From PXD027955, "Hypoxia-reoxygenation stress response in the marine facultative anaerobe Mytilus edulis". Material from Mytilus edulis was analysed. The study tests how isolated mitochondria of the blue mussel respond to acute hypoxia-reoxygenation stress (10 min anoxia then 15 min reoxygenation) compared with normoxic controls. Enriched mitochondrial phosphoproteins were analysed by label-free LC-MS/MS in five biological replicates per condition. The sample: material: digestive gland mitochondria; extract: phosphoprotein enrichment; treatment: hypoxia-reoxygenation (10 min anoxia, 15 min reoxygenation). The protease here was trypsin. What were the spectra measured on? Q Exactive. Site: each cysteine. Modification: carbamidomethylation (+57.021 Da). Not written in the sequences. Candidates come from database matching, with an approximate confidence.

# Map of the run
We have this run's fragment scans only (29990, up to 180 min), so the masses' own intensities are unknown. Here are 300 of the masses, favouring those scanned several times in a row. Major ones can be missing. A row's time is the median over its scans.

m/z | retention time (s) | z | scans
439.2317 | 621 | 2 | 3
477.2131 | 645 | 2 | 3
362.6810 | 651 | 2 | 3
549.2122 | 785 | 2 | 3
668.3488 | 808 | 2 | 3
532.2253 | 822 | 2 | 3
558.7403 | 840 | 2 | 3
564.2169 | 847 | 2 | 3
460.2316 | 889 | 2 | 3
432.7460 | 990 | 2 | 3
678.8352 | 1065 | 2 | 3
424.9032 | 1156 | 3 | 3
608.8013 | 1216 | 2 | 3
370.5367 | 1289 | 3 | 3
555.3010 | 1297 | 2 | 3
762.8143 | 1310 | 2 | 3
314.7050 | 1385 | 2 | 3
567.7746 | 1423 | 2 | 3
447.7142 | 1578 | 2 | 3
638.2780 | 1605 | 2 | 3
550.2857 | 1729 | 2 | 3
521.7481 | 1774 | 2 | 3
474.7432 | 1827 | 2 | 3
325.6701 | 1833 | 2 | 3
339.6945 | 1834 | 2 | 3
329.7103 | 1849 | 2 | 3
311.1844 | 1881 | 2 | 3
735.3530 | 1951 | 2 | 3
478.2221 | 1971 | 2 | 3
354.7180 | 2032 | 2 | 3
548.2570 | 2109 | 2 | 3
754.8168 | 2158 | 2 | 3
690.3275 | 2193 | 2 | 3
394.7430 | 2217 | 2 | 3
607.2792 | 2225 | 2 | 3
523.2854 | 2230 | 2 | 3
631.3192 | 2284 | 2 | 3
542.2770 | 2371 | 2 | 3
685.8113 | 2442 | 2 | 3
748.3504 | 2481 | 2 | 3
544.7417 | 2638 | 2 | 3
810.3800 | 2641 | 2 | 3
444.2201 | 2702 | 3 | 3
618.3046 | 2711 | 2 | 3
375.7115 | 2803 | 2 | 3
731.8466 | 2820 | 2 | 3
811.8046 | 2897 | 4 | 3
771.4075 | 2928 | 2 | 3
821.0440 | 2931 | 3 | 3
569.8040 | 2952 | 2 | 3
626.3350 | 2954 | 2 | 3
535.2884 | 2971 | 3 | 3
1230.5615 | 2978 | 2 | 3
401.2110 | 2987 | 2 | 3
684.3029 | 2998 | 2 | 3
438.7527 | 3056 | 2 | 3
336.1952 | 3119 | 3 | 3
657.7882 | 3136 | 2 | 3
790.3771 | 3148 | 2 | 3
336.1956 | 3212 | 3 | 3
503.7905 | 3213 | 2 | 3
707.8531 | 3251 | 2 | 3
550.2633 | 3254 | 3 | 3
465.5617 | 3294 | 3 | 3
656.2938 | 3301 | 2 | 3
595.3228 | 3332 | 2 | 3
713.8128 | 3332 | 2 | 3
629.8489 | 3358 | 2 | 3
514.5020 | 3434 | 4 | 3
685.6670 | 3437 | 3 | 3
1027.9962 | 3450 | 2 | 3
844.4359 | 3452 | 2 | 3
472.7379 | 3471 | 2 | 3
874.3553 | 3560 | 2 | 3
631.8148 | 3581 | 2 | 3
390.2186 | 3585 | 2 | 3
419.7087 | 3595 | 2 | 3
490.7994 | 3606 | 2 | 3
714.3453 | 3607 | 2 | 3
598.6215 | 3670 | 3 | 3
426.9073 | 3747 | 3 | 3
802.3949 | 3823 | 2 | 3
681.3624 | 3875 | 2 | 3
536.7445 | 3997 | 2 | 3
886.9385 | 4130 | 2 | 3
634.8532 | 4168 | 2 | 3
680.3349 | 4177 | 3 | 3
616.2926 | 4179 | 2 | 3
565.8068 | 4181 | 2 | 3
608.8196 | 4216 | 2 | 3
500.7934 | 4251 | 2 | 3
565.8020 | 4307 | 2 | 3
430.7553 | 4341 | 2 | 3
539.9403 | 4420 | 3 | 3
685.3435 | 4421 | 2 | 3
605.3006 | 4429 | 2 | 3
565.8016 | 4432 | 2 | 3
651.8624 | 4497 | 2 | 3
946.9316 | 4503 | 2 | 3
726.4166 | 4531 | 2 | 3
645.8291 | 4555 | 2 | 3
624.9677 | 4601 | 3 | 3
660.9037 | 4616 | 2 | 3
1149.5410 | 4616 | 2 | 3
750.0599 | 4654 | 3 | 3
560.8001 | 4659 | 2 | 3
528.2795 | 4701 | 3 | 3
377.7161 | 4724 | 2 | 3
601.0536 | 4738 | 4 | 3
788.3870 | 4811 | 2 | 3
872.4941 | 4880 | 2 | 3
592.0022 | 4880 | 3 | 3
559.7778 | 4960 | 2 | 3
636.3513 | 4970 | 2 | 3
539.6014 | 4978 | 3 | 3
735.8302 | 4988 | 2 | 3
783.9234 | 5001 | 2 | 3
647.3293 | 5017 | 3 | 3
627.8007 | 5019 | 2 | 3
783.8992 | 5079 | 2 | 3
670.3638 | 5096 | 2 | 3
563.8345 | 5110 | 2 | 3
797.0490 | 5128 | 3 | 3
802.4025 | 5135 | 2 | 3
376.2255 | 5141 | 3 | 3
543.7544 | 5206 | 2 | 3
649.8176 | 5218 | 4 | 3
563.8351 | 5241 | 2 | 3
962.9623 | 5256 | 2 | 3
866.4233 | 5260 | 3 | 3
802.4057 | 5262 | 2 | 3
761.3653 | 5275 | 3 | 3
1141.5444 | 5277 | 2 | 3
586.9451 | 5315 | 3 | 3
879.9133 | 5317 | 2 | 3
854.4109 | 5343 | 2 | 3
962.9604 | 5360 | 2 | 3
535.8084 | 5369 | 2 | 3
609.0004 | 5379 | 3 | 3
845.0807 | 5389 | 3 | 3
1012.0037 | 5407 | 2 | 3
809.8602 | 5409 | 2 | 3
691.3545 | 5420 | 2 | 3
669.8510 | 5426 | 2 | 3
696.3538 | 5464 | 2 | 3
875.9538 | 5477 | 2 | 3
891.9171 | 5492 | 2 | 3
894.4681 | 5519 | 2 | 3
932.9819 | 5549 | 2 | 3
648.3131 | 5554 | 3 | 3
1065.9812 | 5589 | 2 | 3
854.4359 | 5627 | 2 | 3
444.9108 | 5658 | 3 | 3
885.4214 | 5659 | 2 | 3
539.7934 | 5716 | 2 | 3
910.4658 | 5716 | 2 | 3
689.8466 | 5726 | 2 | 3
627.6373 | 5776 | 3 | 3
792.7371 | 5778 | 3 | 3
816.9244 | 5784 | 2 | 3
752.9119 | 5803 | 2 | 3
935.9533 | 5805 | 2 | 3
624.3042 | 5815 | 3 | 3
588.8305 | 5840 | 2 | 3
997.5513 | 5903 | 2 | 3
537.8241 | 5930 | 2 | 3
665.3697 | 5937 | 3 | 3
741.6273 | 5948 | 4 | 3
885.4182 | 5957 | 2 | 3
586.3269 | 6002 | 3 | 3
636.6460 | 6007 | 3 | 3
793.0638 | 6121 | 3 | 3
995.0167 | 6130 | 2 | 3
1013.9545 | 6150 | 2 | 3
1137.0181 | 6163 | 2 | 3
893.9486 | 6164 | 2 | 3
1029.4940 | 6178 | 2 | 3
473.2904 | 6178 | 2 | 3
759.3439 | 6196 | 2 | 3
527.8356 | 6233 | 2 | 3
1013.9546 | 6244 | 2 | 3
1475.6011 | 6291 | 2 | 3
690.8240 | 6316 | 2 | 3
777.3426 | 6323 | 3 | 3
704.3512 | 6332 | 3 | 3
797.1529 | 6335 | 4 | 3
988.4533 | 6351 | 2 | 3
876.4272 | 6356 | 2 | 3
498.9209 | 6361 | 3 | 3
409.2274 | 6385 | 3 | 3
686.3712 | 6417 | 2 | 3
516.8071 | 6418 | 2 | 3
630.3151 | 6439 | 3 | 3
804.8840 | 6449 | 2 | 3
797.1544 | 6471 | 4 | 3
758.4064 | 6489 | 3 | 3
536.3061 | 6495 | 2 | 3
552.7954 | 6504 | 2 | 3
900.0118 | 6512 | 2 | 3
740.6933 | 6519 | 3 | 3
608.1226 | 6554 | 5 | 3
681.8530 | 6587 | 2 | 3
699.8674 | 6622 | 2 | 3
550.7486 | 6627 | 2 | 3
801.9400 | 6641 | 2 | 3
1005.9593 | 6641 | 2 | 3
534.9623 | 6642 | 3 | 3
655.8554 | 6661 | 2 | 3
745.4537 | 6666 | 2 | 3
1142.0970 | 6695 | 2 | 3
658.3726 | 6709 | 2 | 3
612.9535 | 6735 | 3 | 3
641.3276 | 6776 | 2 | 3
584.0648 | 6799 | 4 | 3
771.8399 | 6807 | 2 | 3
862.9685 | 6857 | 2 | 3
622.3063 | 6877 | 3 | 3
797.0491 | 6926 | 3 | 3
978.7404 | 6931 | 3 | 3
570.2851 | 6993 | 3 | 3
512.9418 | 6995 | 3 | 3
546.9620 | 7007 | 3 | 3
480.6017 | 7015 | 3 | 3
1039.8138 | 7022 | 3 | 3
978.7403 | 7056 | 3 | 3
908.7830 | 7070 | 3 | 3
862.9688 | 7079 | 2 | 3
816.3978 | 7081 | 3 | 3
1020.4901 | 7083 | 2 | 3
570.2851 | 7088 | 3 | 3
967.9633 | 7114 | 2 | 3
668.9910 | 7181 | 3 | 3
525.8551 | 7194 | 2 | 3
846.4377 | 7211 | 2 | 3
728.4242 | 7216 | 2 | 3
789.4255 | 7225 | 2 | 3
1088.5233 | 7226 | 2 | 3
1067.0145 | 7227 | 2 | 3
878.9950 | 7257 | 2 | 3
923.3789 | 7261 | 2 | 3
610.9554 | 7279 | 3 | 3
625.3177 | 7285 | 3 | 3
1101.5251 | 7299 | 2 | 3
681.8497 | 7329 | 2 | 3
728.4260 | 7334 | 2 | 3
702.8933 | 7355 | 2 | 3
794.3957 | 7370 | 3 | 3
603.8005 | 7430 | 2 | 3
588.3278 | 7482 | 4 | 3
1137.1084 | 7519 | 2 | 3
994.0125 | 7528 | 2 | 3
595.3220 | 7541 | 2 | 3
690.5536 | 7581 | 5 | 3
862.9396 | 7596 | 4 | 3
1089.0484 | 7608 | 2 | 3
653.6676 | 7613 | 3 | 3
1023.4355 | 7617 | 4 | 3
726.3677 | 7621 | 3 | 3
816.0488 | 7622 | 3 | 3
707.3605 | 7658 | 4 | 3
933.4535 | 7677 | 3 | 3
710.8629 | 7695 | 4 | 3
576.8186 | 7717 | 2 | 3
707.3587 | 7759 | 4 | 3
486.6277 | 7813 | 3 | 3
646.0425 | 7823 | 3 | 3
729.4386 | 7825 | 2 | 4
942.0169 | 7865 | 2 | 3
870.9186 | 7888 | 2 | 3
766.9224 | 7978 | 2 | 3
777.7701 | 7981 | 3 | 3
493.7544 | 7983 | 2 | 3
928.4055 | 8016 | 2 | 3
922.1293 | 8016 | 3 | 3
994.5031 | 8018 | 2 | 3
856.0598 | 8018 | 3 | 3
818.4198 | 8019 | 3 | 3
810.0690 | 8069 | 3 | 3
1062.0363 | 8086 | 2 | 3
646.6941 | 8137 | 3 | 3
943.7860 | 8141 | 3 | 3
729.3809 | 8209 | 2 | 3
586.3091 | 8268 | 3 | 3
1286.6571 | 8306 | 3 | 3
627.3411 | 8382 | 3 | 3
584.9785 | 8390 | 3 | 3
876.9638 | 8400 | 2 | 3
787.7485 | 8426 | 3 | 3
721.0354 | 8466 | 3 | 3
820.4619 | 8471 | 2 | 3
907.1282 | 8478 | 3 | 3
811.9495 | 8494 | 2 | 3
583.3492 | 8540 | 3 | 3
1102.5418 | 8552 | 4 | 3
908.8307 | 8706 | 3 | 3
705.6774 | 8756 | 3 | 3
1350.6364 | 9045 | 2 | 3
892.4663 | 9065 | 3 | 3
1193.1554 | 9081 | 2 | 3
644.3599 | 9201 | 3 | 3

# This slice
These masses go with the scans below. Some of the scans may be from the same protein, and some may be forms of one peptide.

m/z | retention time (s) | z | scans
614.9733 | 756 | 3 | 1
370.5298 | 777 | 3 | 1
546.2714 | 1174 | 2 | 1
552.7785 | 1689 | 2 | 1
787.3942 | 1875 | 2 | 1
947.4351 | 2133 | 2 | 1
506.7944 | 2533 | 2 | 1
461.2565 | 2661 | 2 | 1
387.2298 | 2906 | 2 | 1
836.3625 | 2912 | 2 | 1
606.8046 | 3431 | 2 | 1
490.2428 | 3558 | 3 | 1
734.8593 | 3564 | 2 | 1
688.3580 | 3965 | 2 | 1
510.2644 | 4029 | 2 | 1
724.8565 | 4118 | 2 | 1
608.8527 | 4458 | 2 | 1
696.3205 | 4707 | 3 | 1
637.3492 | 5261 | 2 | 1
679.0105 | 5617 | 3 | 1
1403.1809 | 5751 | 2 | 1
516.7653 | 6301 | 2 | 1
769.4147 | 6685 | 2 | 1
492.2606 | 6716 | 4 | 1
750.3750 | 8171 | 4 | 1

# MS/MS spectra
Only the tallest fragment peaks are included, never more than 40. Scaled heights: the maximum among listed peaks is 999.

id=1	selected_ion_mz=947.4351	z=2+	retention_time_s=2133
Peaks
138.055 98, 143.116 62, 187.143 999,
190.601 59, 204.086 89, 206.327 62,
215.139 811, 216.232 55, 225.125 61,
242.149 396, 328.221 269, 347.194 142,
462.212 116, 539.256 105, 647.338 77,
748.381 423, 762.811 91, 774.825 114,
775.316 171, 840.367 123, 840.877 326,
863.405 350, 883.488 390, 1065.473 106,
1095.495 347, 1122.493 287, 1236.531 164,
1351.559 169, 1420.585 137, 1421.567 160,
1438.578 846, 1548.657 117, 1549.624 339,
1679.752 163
Leading candidate: TILQSDNGSDDTGKDAEK, probability 99%
Matched peaks: 347.194 -> y3, 462.212 -> y4, 647.338 -> y6, 748.381 -> y7, 863.405 -> y8, 1065.473 -> y10, 1122.493 -> y11, 1236.531 -> y12, 1351.559 -> y13, 1438.578 -> y14, 1679.752 -> y16, 840.367 -> y16 2+, 215.139 -> b2, 328.221 -> b3, 1420.585 -> y14-H2O, 1421.567 -> y14-NH3, 1548.657 -> y15-H2O, 1549.624 -> y15-NH3, 774.825 -> y15-H2O 2+, 775.316 -> y15-NH3 2+, 187.143 -> a2, 242.149 -> int(LQ)

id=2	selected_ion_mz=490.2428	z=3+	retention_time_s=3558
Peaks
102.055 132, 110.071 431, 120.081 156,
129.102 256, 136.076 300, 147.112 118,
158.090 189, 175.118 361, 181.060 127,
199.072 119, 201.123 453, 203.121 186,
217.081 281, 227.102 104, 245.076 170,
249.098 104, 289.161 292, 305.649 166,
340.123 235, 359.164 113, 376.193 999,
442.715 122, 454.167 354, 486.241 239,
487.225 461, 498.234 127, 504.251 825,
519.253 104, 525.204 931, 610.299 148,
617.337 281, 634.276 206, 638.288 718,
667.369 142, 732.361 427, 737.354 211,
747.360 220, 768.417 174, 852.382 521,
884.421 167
Leading candidate: DSHNALVDIQSGGR, probability 99%
Matched peaks: 175.118 -> y1, 289.161 -> y3, 376.193 -> y4, 504.251 -> y5, 617.337 -> y6, 732.361 -> y7, 340.123 -> b3, 454.167 -> b4, 525.204 -> b5, 638.288 -> b6, 737.354 -> b7, 852.382 -> b8, 158.090 -> y1-NH3, 359.164 -> y4-NH3, 486.241 -> y5-H2O, 487.225 -> y5-NH3, 110.071 -> immonium H

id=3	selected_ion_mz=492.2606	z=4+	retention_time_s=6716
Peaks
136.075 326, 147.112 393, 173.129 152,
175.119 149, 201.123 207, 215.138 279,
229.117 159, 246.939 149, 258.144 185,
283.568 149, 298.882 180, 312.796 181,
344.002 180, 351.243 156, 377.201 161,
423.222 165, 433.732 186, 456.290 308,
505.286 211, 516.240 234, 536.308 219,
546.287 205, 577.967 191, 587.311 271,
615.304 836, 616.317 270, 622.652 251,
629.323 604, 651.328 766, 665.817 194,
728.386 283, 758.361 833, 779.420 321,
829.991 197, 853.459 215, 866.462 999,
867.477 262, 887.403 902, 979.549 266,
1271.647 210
Leading candidate: VTREELEELSKDLFEK isolated at M+1, probability 99%
Matched peaks: 147.112 -> y1, 423.222 -> y3, 536.308 -> y4, 651.328 -> y5, 779.420 -> y6, 866.462 -> y7, 433.732 -> y7 2+, 979.549 -> y8, 622.652 -> y15 3+, 201.123 -> b2, 615.304 -> b5, 728.386 -> b6, 258.144 -> y2-H2O, 546.287 -> y9-NH3 2+, 173.129 -> a2, 587.311 -> a5, 229.117 -> int(DL), 516.240 -> int(TREE)

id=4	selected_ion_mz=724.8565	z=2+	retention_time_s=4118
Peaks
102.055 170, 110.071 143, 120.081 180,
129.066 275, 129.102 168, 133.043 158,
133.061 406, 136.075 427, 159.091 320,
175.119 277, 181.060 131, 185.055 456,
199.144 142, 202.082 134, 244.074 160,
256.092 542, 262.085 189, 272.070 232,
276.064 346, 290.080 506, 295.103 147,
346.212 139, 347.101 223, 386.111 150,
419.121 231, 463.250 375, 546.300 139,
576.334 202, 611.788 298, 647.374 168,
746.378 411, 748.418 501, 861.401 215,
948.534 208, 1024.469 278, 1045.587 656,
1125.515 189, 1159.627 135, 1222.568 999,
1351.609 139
Leading candidate: ECNPSLTAITGGTK, probability 99%
Matched peaks: 463.250 -> y5, 576.334 -> y6, 647.374 -> y7, 748.418 -> y8, 948.534 -> y10, 1045.587 -> y11, 1159.627 -> y12, 290.080 -> b2, 129.102 -> y1-H2O, 272.070 -> b2-H2O, 386.111 -> b3-H2O, 102.055 -> a1, 262.085 -> a2, 133.043 -> immonium C(cam)
Probably mixed in: DCAWCEEPTYDAENKER, 3+, precursor 724.96. Ions: 175.119 -> y1, 276.064 -> b2, 347.101 -> b3, 546.300 -> y4, 746.378 -> y6, 861.401 -> y7, 1024.469 -> y8, 1125.515 -> y9, 1222.568 -> y10, 1351.609 -> y11

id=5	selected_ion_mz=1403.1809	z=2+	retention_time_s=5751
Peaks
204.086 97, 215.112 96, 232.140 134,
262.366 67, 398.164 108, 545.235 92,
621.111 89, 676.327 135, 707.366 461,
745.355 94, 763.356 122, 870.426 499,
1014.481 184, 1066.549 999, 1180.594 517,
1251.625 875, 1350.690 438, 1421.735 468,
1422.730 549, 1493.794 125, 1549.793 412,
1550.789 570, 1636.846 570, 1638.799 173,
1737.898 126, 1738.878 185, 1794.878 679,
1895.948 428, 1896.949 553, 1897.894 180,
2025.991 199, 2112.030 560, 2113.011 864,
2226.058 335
Leading candidate: SGTSTFLSETGTSGAAVANPVYSTTSVGR, probability 99%
Matched peaks: 232.140 -> y2, 707.366 -> y7, 870.426 -> y8, 1066.549 -> y10, 1180.594 -> y11, 1251.625 -> y12, 1350.690 -> y13, 1421.735 -> y14, 1549.793 -> y16, 1636.846 -> y17, 1737.898 -> y18, 1794.878 -> y19, 1895.948 -> y20, 2112.030 -> y22, 215.112 -> y2-NH3, 676.327 -> b7-H2O, 763.356 -> b8-H2O, 1422.730 -> y14 M+1, 1550.789 -> y16 M+1, 1896.949 -> y20 M+1

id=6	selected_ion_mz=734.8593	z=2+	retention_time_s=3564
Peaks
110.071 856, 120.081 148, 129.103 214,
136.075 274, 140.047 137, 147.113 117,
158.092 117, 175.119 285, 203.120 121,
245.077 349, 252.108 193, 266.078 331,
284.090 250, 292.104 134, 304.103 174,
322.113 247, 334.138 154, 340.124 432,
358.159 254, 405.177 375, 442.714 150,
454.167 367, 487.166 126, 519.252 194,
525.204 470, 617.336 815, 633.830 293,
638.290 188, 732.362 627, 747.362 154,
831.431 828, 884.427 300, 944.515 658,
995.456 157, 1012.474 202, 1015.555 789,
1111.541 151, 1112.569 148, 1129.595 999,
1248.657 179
Same neutral mass as scan 2, in a different charge state and at about the same time. Recurring here: that scan's b3, b4, b5, b6, y1, y6 and y7.
Leading candidate: DSHNALVDIQSGGR, probability 99%
Matched peaks: 175.119 -> y1, 617.336 -> y6, 732.362 -> y7, 831.431 -> y8, 944.515 -> y9, 1015.555 -> y10, 1129.595 -> y11, 633.830 -> y12 2+, 340.124 -> b3, 454.167 -> b4, 525.204 -> b5, 638.290 -> b6, 158.092 -> y1-NH3, 1112.569 -> y11-NH3, 322.113 -> b3-H2O, 252.108 -> int(HN), 110.071 -> immonium H

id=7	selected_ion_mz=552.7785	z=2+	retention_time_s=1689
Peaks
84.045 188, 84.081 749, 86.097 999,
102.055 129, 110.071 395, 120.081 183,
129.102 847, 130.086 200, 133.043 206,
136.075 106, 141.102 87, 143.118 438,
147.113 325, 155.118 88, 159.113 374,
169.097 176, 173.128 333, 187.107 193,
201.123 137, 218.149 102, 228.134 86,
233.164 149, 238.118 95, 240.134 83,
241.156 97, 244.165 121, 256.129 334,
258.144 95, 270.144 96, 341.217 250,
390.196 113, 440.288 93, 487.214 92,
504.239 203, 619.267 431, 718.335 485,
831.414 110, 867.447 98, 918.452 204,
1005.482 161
Leading candidate: VSSLVDNNEK, probability 99%
Matched peaks: 147.113 -> y1, 390.196 -> y3, 504.239 -> y4, 619.267 -> y5, 718.335 -> y6, 831.414 -> y7, 918.452 -> y8, 1005.482 -> y9, 187.107 -> b2, 129.102 -> y1-H2O, 130.086 -> y1-NH3, 258.144 -> y2-H2O, 487.214 -> y4-NH3, 169.097 -> b2-H2O, 256.129 -> b3-H2O, 159.113 -> a2, 173.128 -> int(SL-CO), 201.123 -> int(SL), 84.045 -> immonium E-H2O, 84.081 -> immonium K-NH3, 86.097 -> immonium L/I, 102.055 -> immonium E

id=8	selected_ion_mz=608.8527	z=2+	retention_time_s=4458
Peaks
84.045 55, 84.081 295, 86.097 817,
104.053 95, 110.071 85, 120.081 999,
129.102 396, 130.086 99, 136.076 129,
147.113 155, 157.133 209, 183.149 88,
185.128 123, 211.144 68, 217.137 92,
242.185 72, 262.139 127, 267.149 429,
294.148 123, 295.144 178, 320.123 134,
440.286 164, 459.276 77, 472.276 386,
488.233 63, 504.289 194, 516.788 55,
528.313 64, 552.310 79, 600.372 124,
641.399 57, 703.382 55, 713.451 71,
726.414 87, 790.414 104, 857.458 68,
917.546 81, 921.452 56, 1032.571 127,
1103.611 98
Leading candidate: IADGFLKPIDK, probability 99%
Matched peaks: 147.113 -> y1, 262.139 -> y2, 472.276 -> y4, 600.372 -> y5, 713.451 -> y6, 917.546 -> y8, 459.276 -> y8 2+, 1032.571 -> y9, 516.788 -> y9 2+, 1103.611 -> y10, 552.310 -> y10 2+, 185.128 -> b2, 129.102 -> y1-H2O, 130.086 -> y1-NH3, 157.133 -> a2, 183.149 -> int(PI-CO), 211.144 -> int(PI), 242.185 -> int(LK), 320.123 -> int(DGF), 84.081 -> immonium K-NH3, 86.097 -> immonium L/I, 120.081 -> immonium F

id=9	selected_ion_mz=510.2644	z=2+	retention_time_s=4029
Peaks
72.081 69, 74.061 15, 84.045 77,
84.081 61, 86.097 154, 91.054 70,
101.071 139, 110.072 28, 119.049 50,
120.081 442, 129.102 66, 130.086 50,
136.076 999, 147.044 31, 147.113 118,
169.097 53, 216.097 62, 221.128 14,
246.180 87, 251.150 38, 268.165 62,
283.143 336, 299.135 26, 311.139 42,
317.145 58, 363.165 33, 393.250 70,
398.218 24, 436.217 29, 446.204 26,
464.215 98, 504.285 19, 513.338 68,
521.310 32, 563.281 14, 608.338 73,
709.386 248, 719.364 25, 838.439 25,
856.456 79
Leading candidate: YFTSQFVK, probability 99%
Matched peaks: 147.113 -> y1, 246.180 -> y2, 393.250 -> y3, 521.310 -> y4, 608.338 -> y5, 709.386 -> y6, 856.456 -> y7, 311.139 -> b2, 129.102 -> y1-H2O, 130.086 -> y1-NH3, 504.285 -> y4-NH3, 838.439 -> y7-H2O, 283.143 -> a2, 216.097 -> int(SQ), 299.135 -> int(TSQ-H2O), 317.145 -> int(TSQ), 363.165 -> int(SQF), 464.215 -> int(FTSQ), 72.081 -> immonium V, 74.061 -> immonium T, 84.045 -> immonium Q-NH3, 84.081 -> immonium K-NH3, 101.071 -> immonium Q, 120.081 -> immonium F, 136.076 -> immonium Y

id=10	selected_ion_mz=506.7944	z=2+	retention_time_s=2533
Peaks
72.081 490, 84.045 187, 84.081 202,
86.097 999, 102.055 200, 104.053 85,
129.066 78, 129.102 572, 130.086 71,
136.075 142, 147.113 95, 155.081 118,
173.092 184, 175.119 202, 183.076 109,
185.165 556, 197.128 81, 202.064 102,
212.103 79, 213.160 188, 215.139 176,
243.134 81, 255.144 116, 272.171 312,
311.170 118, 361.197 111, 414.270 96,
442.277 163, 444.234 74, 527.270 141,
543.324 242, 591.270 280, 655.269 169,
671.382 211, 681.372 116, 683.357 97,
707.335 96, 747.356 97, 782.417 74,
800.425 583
Leading candidate: VIEQTGIPR, probability 99%
Matched peaks: 175.119 -> y1, 272.171 -> y2, 442.277 -> y4, 543.324 -> y5, 671.382 -> y6, 800.425 -> y7, 213.160 -> b2, 255.144 -> y2-NH3, 782.417 -> y7-H2O, 185.165 -> a2, 215.139 -> int(IE-CO), 243.134 -> int(IE), 72.081 -> immonium V, 84.045 -> immonium E-H2O, 86.097 -> immonium L/I, 102.055 -> immonium E

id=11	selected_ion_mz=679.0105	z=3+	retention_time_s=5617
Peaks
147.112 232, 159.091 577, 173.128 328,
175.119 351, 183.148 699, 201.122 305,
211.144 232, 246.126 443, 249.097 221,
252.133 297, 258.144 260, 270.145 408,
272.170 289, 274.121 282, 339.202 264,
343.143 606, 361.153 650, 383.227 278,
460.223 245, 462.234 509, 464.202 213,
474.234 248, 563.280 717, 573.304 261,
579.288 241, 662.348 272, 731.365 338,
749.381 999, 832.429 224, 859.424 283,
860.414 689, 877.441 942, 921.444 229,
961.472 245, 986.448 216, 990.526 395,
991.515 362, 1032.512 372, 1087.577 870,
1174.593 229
Leading candidate: LSCIVSSNSPIQSVTWEK, probability 99%
Matched peaks: 147.112 -> y1, 462.234 -> y3, 563.280 -> y4, 662.348 -> y5, 749.381 -> y6, 877.441 -> y7, 990.526 -> y8, 1087.577 -> y9, 1174.593 -> y10, 961.472 -> y17 2+, 201.122 -> b2, 361.153 -> b3, 474.234 -> b4, 573.304 -> b5, 258.144 -> y2-H2O, 731.365 -> y6-H2O, 859.424 -> y7-H2O, 860.414 -> y7-NH3, 579.288 -> y10-NH3 2+, 343.143 -> b3-H2O, 173.128 -> a2, 183.148 -> int(PI-CO), 211.144 -> int(PI), 246.126 -> int(CI-CO), 274.121 -> int(CI), 339.202 -> int(PIQ), 460.223 -> int(SCIV), 159.091 -> immonium W

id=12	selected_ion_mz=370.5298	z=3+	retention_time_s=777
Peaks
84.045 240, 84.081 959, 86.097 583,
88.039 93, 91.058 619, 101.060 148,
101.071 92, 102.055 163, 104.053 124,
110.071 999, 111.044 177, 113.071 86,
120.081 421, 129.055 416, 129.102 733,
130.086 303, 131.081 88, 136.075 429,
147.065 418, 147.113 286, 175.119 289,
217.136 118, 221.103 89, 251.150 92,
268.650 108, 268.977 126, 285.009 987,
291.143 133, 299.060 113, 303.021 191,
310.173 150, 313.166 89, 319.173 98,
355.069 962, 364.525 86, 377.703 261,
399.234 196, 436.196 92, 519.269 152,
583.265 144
Leading candidate: RIEHTYYK, probability 99%
Matched peaks: 147.113 -> y1, 310.173 -> y2, 399.234 -> b3, 268.650 -> b4 2+, 319.173 -> b5 2+, 129.102 -> y1-H2O, 130.086 -> y1-NH3, 519.269 -> b4-NH3, 364.525 -> parent-H2O 3+, 84.045 -> immonium E-H2O, 84.081 -> immonium K-NH3, 86.097 -> immonium L/I, 102.055 -> immonium E, 110.071 -> immonium H, 136.075 -> immonium Y

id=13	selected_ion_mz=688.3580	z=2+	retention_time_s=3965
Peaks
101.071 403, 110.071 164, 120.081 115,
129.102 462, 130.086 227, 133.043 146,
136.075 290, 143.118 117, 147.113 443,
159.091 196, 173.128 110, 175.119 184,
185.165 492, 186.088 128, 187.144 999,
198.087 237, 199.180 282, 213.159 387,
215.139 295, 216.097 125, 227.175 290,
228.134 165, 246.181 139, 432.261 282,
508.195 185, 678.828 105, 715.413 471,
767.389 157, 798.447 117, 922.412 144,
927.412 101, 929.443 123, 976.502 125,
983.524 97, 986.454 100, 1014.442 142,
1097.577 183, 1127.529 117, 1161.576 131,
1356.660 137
Leading candidate: TLNANM(ox)PSVWVK, probability 99%
Matched peaks: 147.113 -> y1, 246.181 -> y2, 432.261 -> y3, 715.413 -> y6, 1161.576 -> y10, 215.139 -> b2, 129.102 -> y1-H2O, 130.086 -> y1-NH3, 798.447 -> y7-CH4SO, 983.524 -> y9-CH4SO, 1097.577 -> y10-CH4SO, 187.144 -> a2, 159.091 -> immonium W

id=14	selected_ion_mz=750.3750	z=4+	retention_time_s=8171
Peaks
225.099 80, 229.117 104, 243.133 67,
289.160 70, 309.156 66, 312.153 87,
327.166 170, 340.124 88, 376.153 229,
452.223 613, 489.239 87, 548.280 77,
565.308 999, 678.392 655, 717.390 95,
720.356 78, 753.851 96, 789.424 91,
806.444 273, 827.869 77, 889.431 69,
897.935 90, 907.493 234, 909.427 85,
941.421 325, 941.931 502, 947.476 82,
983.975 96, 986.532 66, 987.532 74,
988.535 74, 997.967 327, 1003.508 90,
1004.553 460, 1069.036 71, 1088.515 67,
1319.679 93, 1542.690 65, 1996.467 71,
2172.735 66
Leading candidate: DLM(ox)LMSHLQDTIQHSDIPTQILYNR, probability 98%
Matched peaks: 289.160 -> y2, 452.223 -> y3, 565.308 -> y4, 678.392 -> y5, 806.444 -> y6, 907.493 -> y7, 1004.553 -> y8, 1319.679 -> y11, 229.117 -> b2, 376.153 -> b3, 489.239 -> b4, 941.421 -> b16 2+, 997.967 -> b17 2+, 548.280 -> y4-NH3, 789.424 -> y6-NH3, 986.532 -> y8-H2O, 987.532 -> y8-NH3, 720.356 -> y12-NH3 2+, 1069.036 -> y18-H2O 2+, 312.153 -> b3-CH4SO, 1088.515 -> b19-NH3 2+, 225.099 -> int(SH), 309.156 -> int(PTQ-H2O), 327.166 -> int(PTQ), 340.124 -> int(HSD), 941.931 -> b16 2+ M+1, 988.535 -> y8-NH3 M+1

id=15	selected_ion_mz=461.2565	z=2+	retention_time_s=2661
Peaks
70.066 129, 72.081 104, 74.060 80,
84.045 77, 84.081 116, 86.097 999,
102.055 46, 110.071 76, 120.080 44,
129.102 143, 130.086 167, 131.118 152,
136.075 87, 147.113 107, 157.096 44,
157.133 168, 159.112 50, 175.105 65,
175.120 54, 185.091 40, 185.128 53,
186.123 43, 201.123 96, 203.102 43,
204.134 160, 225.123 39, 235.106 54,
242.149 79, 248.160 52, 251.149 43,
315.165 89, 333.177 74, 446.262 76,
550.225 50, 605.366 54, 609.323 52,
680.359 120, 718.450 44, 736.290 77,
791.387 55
Leading candidate: LQAYLEGK, probability 99%
Matched peaks: 147.113 -> y1, 204.134 -> y2, 333.177 -> y3, 446.262 -> y4, 609.323 -> y5, 680.359 -> y6, 242.149 -> b2, 129.102 -> y1-H2O, 130.086 -> y1-NH3, 186.123 -> y2-H2O, 315.165 -> y3-H2O, 791.387 -> y7-NH3, 225.123 -> b2-NH3, 235.106 -> int(AY), 84.045 -> immonium E-H2O, 84.081 -> immonium K-NH3, 86.097 -> immonium L/I, 102.055 -> immonium E, 136.075 -> immonium Y

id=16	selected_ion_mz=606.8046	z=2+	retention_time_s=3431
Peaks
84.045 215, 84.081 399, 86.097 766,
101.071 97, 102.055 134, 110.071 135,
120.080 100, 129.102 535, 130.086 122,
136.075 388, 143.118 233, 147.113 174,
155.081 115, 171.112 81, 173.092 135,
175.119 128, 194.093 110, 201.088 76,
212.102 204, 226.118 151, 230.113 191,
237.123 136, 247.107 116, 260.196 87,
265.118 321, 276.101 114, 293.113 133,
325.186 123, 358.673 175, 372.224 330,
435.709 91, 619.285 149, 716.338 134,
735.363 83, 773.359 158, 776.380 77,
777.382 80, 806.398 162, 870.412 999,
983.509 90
Leading candidate: QTLPGPPESMR, probability 99%
Matched peaks: 175.119 -> y1, 619.285 -> y5, 716.338 -> y6, 358.673 -> y6 2+, 773.359 -> y7, 870.412 -> y8, 435.709 -> y8 2+, 230.113 -> b2, 212.102 -> b2-H2O, 325.186 -> b3-H2O, 101.071 -> a1, 155.081 -> int(PG), 84.045 -> immonium E-H2O, 86.097 -> immonium L/I, 102.055 -> immonium E

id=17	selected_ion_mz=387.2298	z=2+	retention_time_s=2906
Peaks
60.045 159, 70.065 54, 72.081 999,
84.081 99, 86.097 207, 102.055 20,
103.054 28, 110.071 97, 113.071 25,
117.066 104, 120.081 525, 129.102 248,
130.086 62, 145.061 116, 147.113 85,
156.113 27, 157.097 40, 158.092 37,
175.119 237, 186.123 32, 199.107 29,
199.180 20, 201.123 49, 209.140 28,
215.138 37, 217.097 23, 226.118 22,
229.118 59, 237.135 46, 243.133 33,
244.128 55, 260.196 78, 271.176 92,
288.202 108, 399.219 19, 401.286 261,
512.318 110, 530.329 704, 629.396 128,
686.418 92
Leading candidate: SGVEILR, probability 99%
Matched peaks: 175.119 -> y1, 288.202 -> y2, 401.286 -> y3, 530.329 -> y4, 629.396 -> y5, 686.418 -> y6, 145.061 -> b2, 244.128 -> b3, 158.092 -> y1-NH3, 271.176 -> y2-NH3, 512.318 -> y4-H2O, 226.118 -> b3-H2O, 60.045 -> a1, 117.066 -> a2, 129.102 -> int(GV-CO), 157.097 -> int(GV), 201.123 -> int(VE-CO), 215.138 -> int(EI-CO), 229.118 -> int(VE), 243.133 -> int(EI), 72.081 -> immonium V, 86.097 -> immonium L/I, 102.055 -> immonium E

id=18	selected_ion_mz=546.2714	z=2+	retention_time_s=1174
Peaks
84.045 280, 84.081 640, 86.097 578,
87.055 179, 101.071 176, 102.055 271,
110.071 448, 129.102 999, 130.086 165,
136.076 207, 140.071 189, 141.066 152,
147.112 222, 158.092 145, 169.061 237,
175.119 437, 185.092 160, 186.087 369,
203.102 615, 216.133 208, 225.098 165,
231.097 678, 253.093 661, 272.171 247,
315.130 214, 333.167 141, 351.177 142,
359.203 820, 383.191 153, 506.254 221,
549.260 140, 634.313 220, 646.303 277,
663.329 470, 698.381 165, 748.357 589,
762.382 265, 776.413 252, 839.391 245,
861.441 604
Leading candidate: ANELAENTTK isolated at M+1, probability 80% / another sequence or form, probability 20%
Matched peaks: 147.112 -> y1, 663.329 -> y6, 776.413 -> y7, 186.087 -> b2, 315.130 -> b3, 129.102 -> y1-H2O, 130.086 -> y1-NH3, 646.303 -> y6-NH3, 169.061 -> b2-NH3, 158.092 -> a2, 84.045 -> immonium E-H2O, 84.081 -> immonium K-NH3, 86.097 -> immonium L/I, 87.055 -> immonium N, 102.055 -> immonium E

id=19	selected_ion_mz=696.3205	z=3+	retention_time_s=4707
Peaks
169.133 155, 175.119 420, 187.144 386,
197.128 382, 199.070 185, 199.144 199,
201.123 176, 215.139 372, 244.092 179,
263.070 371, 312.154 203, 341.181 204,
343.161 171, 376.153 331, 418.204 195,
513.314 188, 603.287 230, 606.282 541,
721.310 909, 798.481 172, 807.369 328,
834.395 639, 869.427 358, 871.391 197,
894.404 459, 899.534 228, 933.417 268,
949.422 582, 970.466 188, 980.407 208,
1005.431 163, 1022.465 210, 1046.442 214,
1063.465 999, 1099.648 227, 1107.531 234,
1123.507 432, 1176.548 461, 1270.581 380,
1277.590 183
Leading candidate: MADQEQVLHTPM(ox)EWAQR isolated at M+1, probability 40% / another sequence or form, probability 60%
Matched peaks: 175.119 -> y1, 933.417 -> y7, 869.427 -> y7-CH4SO, 1107.531 -> y9-CH4SO

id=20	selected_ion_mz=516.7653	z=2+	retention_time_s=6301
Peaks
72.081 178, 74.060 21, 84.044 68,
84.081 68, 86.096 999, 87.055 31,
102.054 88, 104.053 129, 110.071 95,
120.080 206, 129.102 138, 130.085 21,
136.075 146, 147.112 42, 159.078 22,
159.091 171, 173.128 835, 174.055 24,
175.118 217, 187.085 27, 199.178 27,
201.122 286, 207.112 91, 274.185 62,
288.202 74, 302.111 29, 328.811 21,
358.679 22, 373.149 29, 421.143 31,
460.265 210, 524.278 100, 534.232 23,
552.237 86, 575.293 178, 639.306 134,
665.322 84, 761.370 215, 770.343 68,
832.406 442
Leading candidate: SLAWDWVR, probability 99%
Matched peaks: 175.118 -> y1, 274.185 -> y2, 460.265 -> y3, 575.293 -> y4, 761.370 -> y5, 832.406 -> y6, 201.122 -> b2, 173.128 -> a2, 302.111 -> int(WD), 373.149 -> int(AWD), 72.081 -> immonium V, 86.096 -> immonium L/I, 159.091 -> immonium W

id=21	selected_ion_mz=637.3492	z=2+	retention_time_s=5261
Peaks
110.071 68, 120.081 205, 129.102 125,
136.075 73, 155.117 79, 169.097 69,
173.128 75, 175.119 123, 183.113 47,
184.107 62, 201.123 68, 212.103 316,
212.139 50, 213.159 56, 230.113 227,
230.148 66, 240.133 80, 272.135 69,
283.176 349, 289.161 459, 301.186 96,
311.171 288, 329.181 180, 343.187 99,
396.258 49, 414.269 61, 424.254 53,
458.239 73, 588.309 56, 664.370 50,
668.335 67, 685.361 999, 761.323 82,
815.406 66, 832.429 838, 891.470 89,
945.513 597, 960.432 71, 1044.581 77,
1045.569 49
Leading candidate: AGTVIFPAIDNR, probability 99%
Matched peaks: 175.119 -> y1, 289.161 -> y2, 588.309 -> y5, 685.361 -> y6, 343.187 -> y6 2+, 832.429 -> y7, 945.513 -> y8, 1044.581 -> y9, 230.113 -> b3, 329.181 -> b4, 272.135 -> y2-NH3, 668.335 -> y6-NH3, 815.406 -> y7-NH3, 212.103 -> b3-H2O, 311.171 -> b4-H2O, 424.254 -> b5-H2O, 301.186 -> a4, 169.097 -> int(PA), 173.128 -> int(TV-CO), 183.113 -> int(TV-H2O), 201.123 -> int(TV), 213.159 -> int(VI), 120.081 -> immonium F

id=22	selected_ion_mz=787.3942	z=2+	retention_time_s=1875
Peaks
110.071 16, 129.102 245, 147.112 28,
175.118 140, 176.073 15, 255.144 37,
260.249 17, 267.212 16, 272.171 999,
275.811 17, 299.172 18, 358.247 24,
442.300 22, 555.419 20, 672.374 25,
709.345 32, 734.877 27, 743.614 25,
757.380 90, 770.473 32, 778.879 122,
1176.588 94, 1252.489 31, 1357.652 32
Leading candidate: KKDTTEEHFWPR, probability 30% / another sequence or form, probability 70%
Matched peaks: 175.118 -> y1, 272.171 -> y2, 255.144 -> y2-NH3, 778.879 -> parent-NH3 2+, 110.071 -> immonium H

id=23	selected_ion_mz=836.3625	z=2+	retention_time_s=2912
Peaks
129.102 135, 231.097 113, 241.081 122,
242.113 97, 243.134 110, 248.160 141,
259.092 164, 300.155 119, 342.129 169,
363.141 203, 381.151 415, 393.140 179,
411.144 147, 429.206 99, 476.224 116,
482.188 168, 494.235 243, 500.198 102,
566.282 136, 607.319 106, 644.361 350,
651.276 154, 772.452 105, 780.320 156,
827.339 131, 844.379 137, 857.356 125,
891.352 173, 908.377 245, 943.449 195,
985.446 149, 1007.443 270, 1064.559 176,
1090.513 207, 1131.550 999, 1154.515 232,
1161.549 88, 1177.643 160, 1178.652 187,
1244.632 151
Leading candidate: EETSAFVQENM(ox)NEK, probability 90%
Matched peaks: 651.276 -> y5, 780.320 -> y6, 908.377 -> y7, 1007.443 -> y8, 1154.515 -> y9, 259.092 -> b2, 129.102 -> y1-H2O, 844.379 -> y7-CH4SO, 891.352 -> y7-NH3, 943.449 -> y8-CH4SO, 1090.513 -> y9-CH4SO, 1161.549 -> y10-CH4SO, 241.081 -> b2-H2O, 342.129 -> b3-H2O, 500.198 -> b5-H2O, 231.097 -> a2

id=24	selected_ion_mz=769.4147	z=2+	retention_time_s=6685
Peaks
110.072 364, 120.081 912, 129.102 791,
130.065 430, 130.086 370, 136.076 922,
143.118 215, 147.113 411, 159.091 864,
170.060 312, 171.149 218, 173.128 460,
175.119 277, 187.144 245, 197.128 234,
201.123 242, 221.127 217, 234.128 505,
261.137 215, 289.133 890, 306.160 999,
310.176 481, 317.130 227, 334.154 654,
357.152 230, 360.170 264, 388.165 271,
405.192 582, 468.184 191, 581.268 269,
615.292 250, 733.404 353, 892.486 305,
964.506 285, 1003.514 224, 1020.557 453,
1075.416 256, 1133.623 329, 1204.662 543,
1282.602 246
Leading candidate: WFAIQNNQLIYK, probability 99%
Matched peaks: 147.113 -> y1, 310.176 -> y2, 892.486 -> y7, 1020.557 -> y8, 1133.623 -> y9, 1204.662 -> y10, 334.154 -> b2, 405.192 -> b3, 129.102 -> y1-H2O, 130.086 -> y1-NH3, 1003.514 -> y8-NH3, 306.160 -> a2, 357.152 -> int(QNN), 120.081 -> immonium F, 136.076 -> immonium Y, 159.091 -> immonium W

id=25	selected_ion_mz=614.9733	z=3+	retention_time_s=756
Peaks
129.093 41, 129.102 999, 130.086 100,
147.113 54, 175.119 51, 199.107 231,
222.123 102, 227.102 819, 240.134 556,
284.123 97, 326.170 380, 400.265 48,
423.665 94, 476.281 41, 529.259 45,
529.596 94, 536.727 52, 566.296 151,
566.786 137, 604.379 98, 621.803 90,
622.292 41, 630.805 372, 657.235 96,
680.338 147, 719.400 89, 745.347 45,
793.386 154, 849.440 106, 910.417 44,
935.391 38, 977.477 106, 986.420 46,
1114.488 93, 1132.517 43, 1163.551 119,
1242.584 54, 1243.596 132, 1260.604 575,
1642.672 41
Leading candidate: EKPEVPADEEDKSNKK, probability 99%
Matched peaks: 147.113 -> y1, 476.281 -> y4, 604.379 -> y5, 719.400 -> y6, 977.477 -> y8, 1163.551 -> y10, 1260.604 -> y11, 630.805 -> y11 2+, 680.338 -> y12 2+, 793.386 -> y14 2+, 529.259 -> y14 3+, 129.102 -> y1-H2O, 130.086 -> y1-NH3, 1242.584 -> y11-H2O, 621.803 -> y11-H2O 2+, 622.292 -> y11-NH3 2+, 240.134 -> b2-H2O, 199.107 -> int(PE-CO), 227.102 -> int(PE), 284.123 -> int(PAD), 326.170 -> int(PEV), 657.235 -> int(PADEED)

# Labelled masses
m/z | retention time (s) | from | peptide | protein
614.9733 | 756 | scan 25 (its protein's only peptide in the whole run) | EKPEVPADEEDKSNKK | Hypoxia up-regulated protein 1 (A0A8S3VM98) (rests on one peptide)
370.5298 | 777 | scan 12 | RIEHTYYK | Eukaryotic translation initiation factor 3 subunit C (A0A8S3UG68)
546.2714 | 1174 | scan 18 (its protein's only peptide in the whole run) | ANELAENTTK isolated at M+1 (uncertain) | RAPGEF1 (A0A8S3QKS1), if the peptide is right (rests on one peptide)
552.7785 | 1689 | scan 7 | VSSLVDNNEK | Eukaryotic translation initiation factor 3 subunit C (A0A8S3UG68)
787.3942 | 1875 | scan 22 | KKDTTEEHFWPR (only a guess) | PTGES3 (A0A8S3VAR7), if the peptide is right
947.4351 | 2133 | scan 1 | TILQSDNGSDDTGKDAEK | SERINC1_3 (A0A8S3TMB9)
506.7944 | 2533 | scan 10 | VIEQTGIPR | Eukaryotic translation initiation factor 3 subunit C (A0A8S3UG68)
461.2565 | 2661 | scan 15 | LQAYLEGK | Eukaryotic translation initiation factor 3 subunit C (A0A8S3UG68)
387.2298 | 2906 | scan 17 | SGVEILR | Uncharacterized protein (A0A8S3UDI1)
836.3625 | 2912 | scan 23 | EETSAFVQENM(ox)NEK | Uncharacterized protein (A0A8S3UDI1)
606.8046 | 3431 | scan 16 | QTLPGPPESMR | Eukaryotic translation initiation factor 3 subunit C (A0A8S3UG68)
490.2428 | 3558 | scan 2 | DSHNALVDIQSGGR | Eukaryotic translation initiation factor 3 subunit C (A0A8S3UG68)
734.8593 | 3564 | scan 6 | DSHNALVDIQSGGR | Eukaryotic translation initiation factor 3 subunit C (A0A8S3UG68)
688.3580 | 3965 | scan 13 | TLNANM(ox)PSVWVK | SERINC1_3 (A0A8S3TMB9)
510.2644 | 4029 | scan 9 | YFTSQFVK | Uncharacterized protein (A0A8S3UDI1)
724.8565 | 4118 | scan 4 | ECNPSLTAITGGTK | SERINC1_3 (A0A8S3TMB9)
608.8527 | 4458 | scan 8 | IADGFLKPIDK | Eukaryotic translation initiation factor 3 subunit C (A0A8S3UG68)
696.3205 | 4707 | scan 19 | MADQEQVLHTPM(ox)EWAQR isolated at M+1 (only a guess) | PTGES3 (A0A8S3VAR7), if the peptide is right
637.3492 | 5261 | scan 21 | AGTVIFPAIDNR | Uncharacterized protein (A0A8S3UDI1)
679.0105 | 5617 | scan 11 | LSCIVSSNSPIQSVTWEK | Uncharacterized protein (A0A8S3UDI1)
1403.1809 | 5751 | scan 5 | SGTSTFLSETGTSGAAVANPVYSTTSVGR | Uncharacterized protein (A0A8S3UDI1)
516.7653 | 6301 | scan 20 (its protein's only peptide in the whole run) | SLAWDWVR | Aminopeptidase (A0A8S3V0L6) (rests on one peptide)
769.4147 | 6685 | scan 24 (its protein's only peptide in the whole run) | WFAIQNNQLIYK | ACAP (A0A8S3VC25) (rests on one peptide)
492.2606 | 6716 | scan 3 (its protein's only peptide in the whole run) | VTREELEELSKDLFEK isolated at M+1 | Hypoxia up-regulated protein 1 (A0A8S3VM98) (rests on one peptide)
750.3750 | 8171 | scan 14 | DLM(ox)LMSHLQDTIQHSDIPTQILYNR | Eukaryotic translation initiation factor 3 subunit C (A0A8S3UG68)

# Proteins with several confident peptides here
- Scans 1, 4 and 13: 3 peptides of SERINC1_3 (MEDL_47464, A0A8S3TMB9). These scans cover residues 299-312, 362-379 and 426-437 of its 1315 residues.
- Scans 2, 6, 7, 8, 10, 12, 14, 15 and 16: 8 peptides of Eukaryotic translation initiation factor 3 subunit C (MEDL_54866, A0A8S3UG68). These scans cover residues 89-97, 183-193, 461-468, 481-488, 546-570, 587-600, 683-693 and 822-831 of its 914 residues.
- Scans 3 and 25: 2 peptides of Hypoxia up-regulated protein 1 (MEDL_67483, A0A8S3VM98). These scans cover residues 307-322 and 529-544 of its 913 residues.
- Scans 5, 9, 11, 17, 21 and 23: 6 peptides of Uncharacterized protein (MEDL_51380, A0A8S3UDI1). These scans cover residues 168-179, 518-535, 677-684, 1055-1061 and 1591-1633 of its 1690 residues.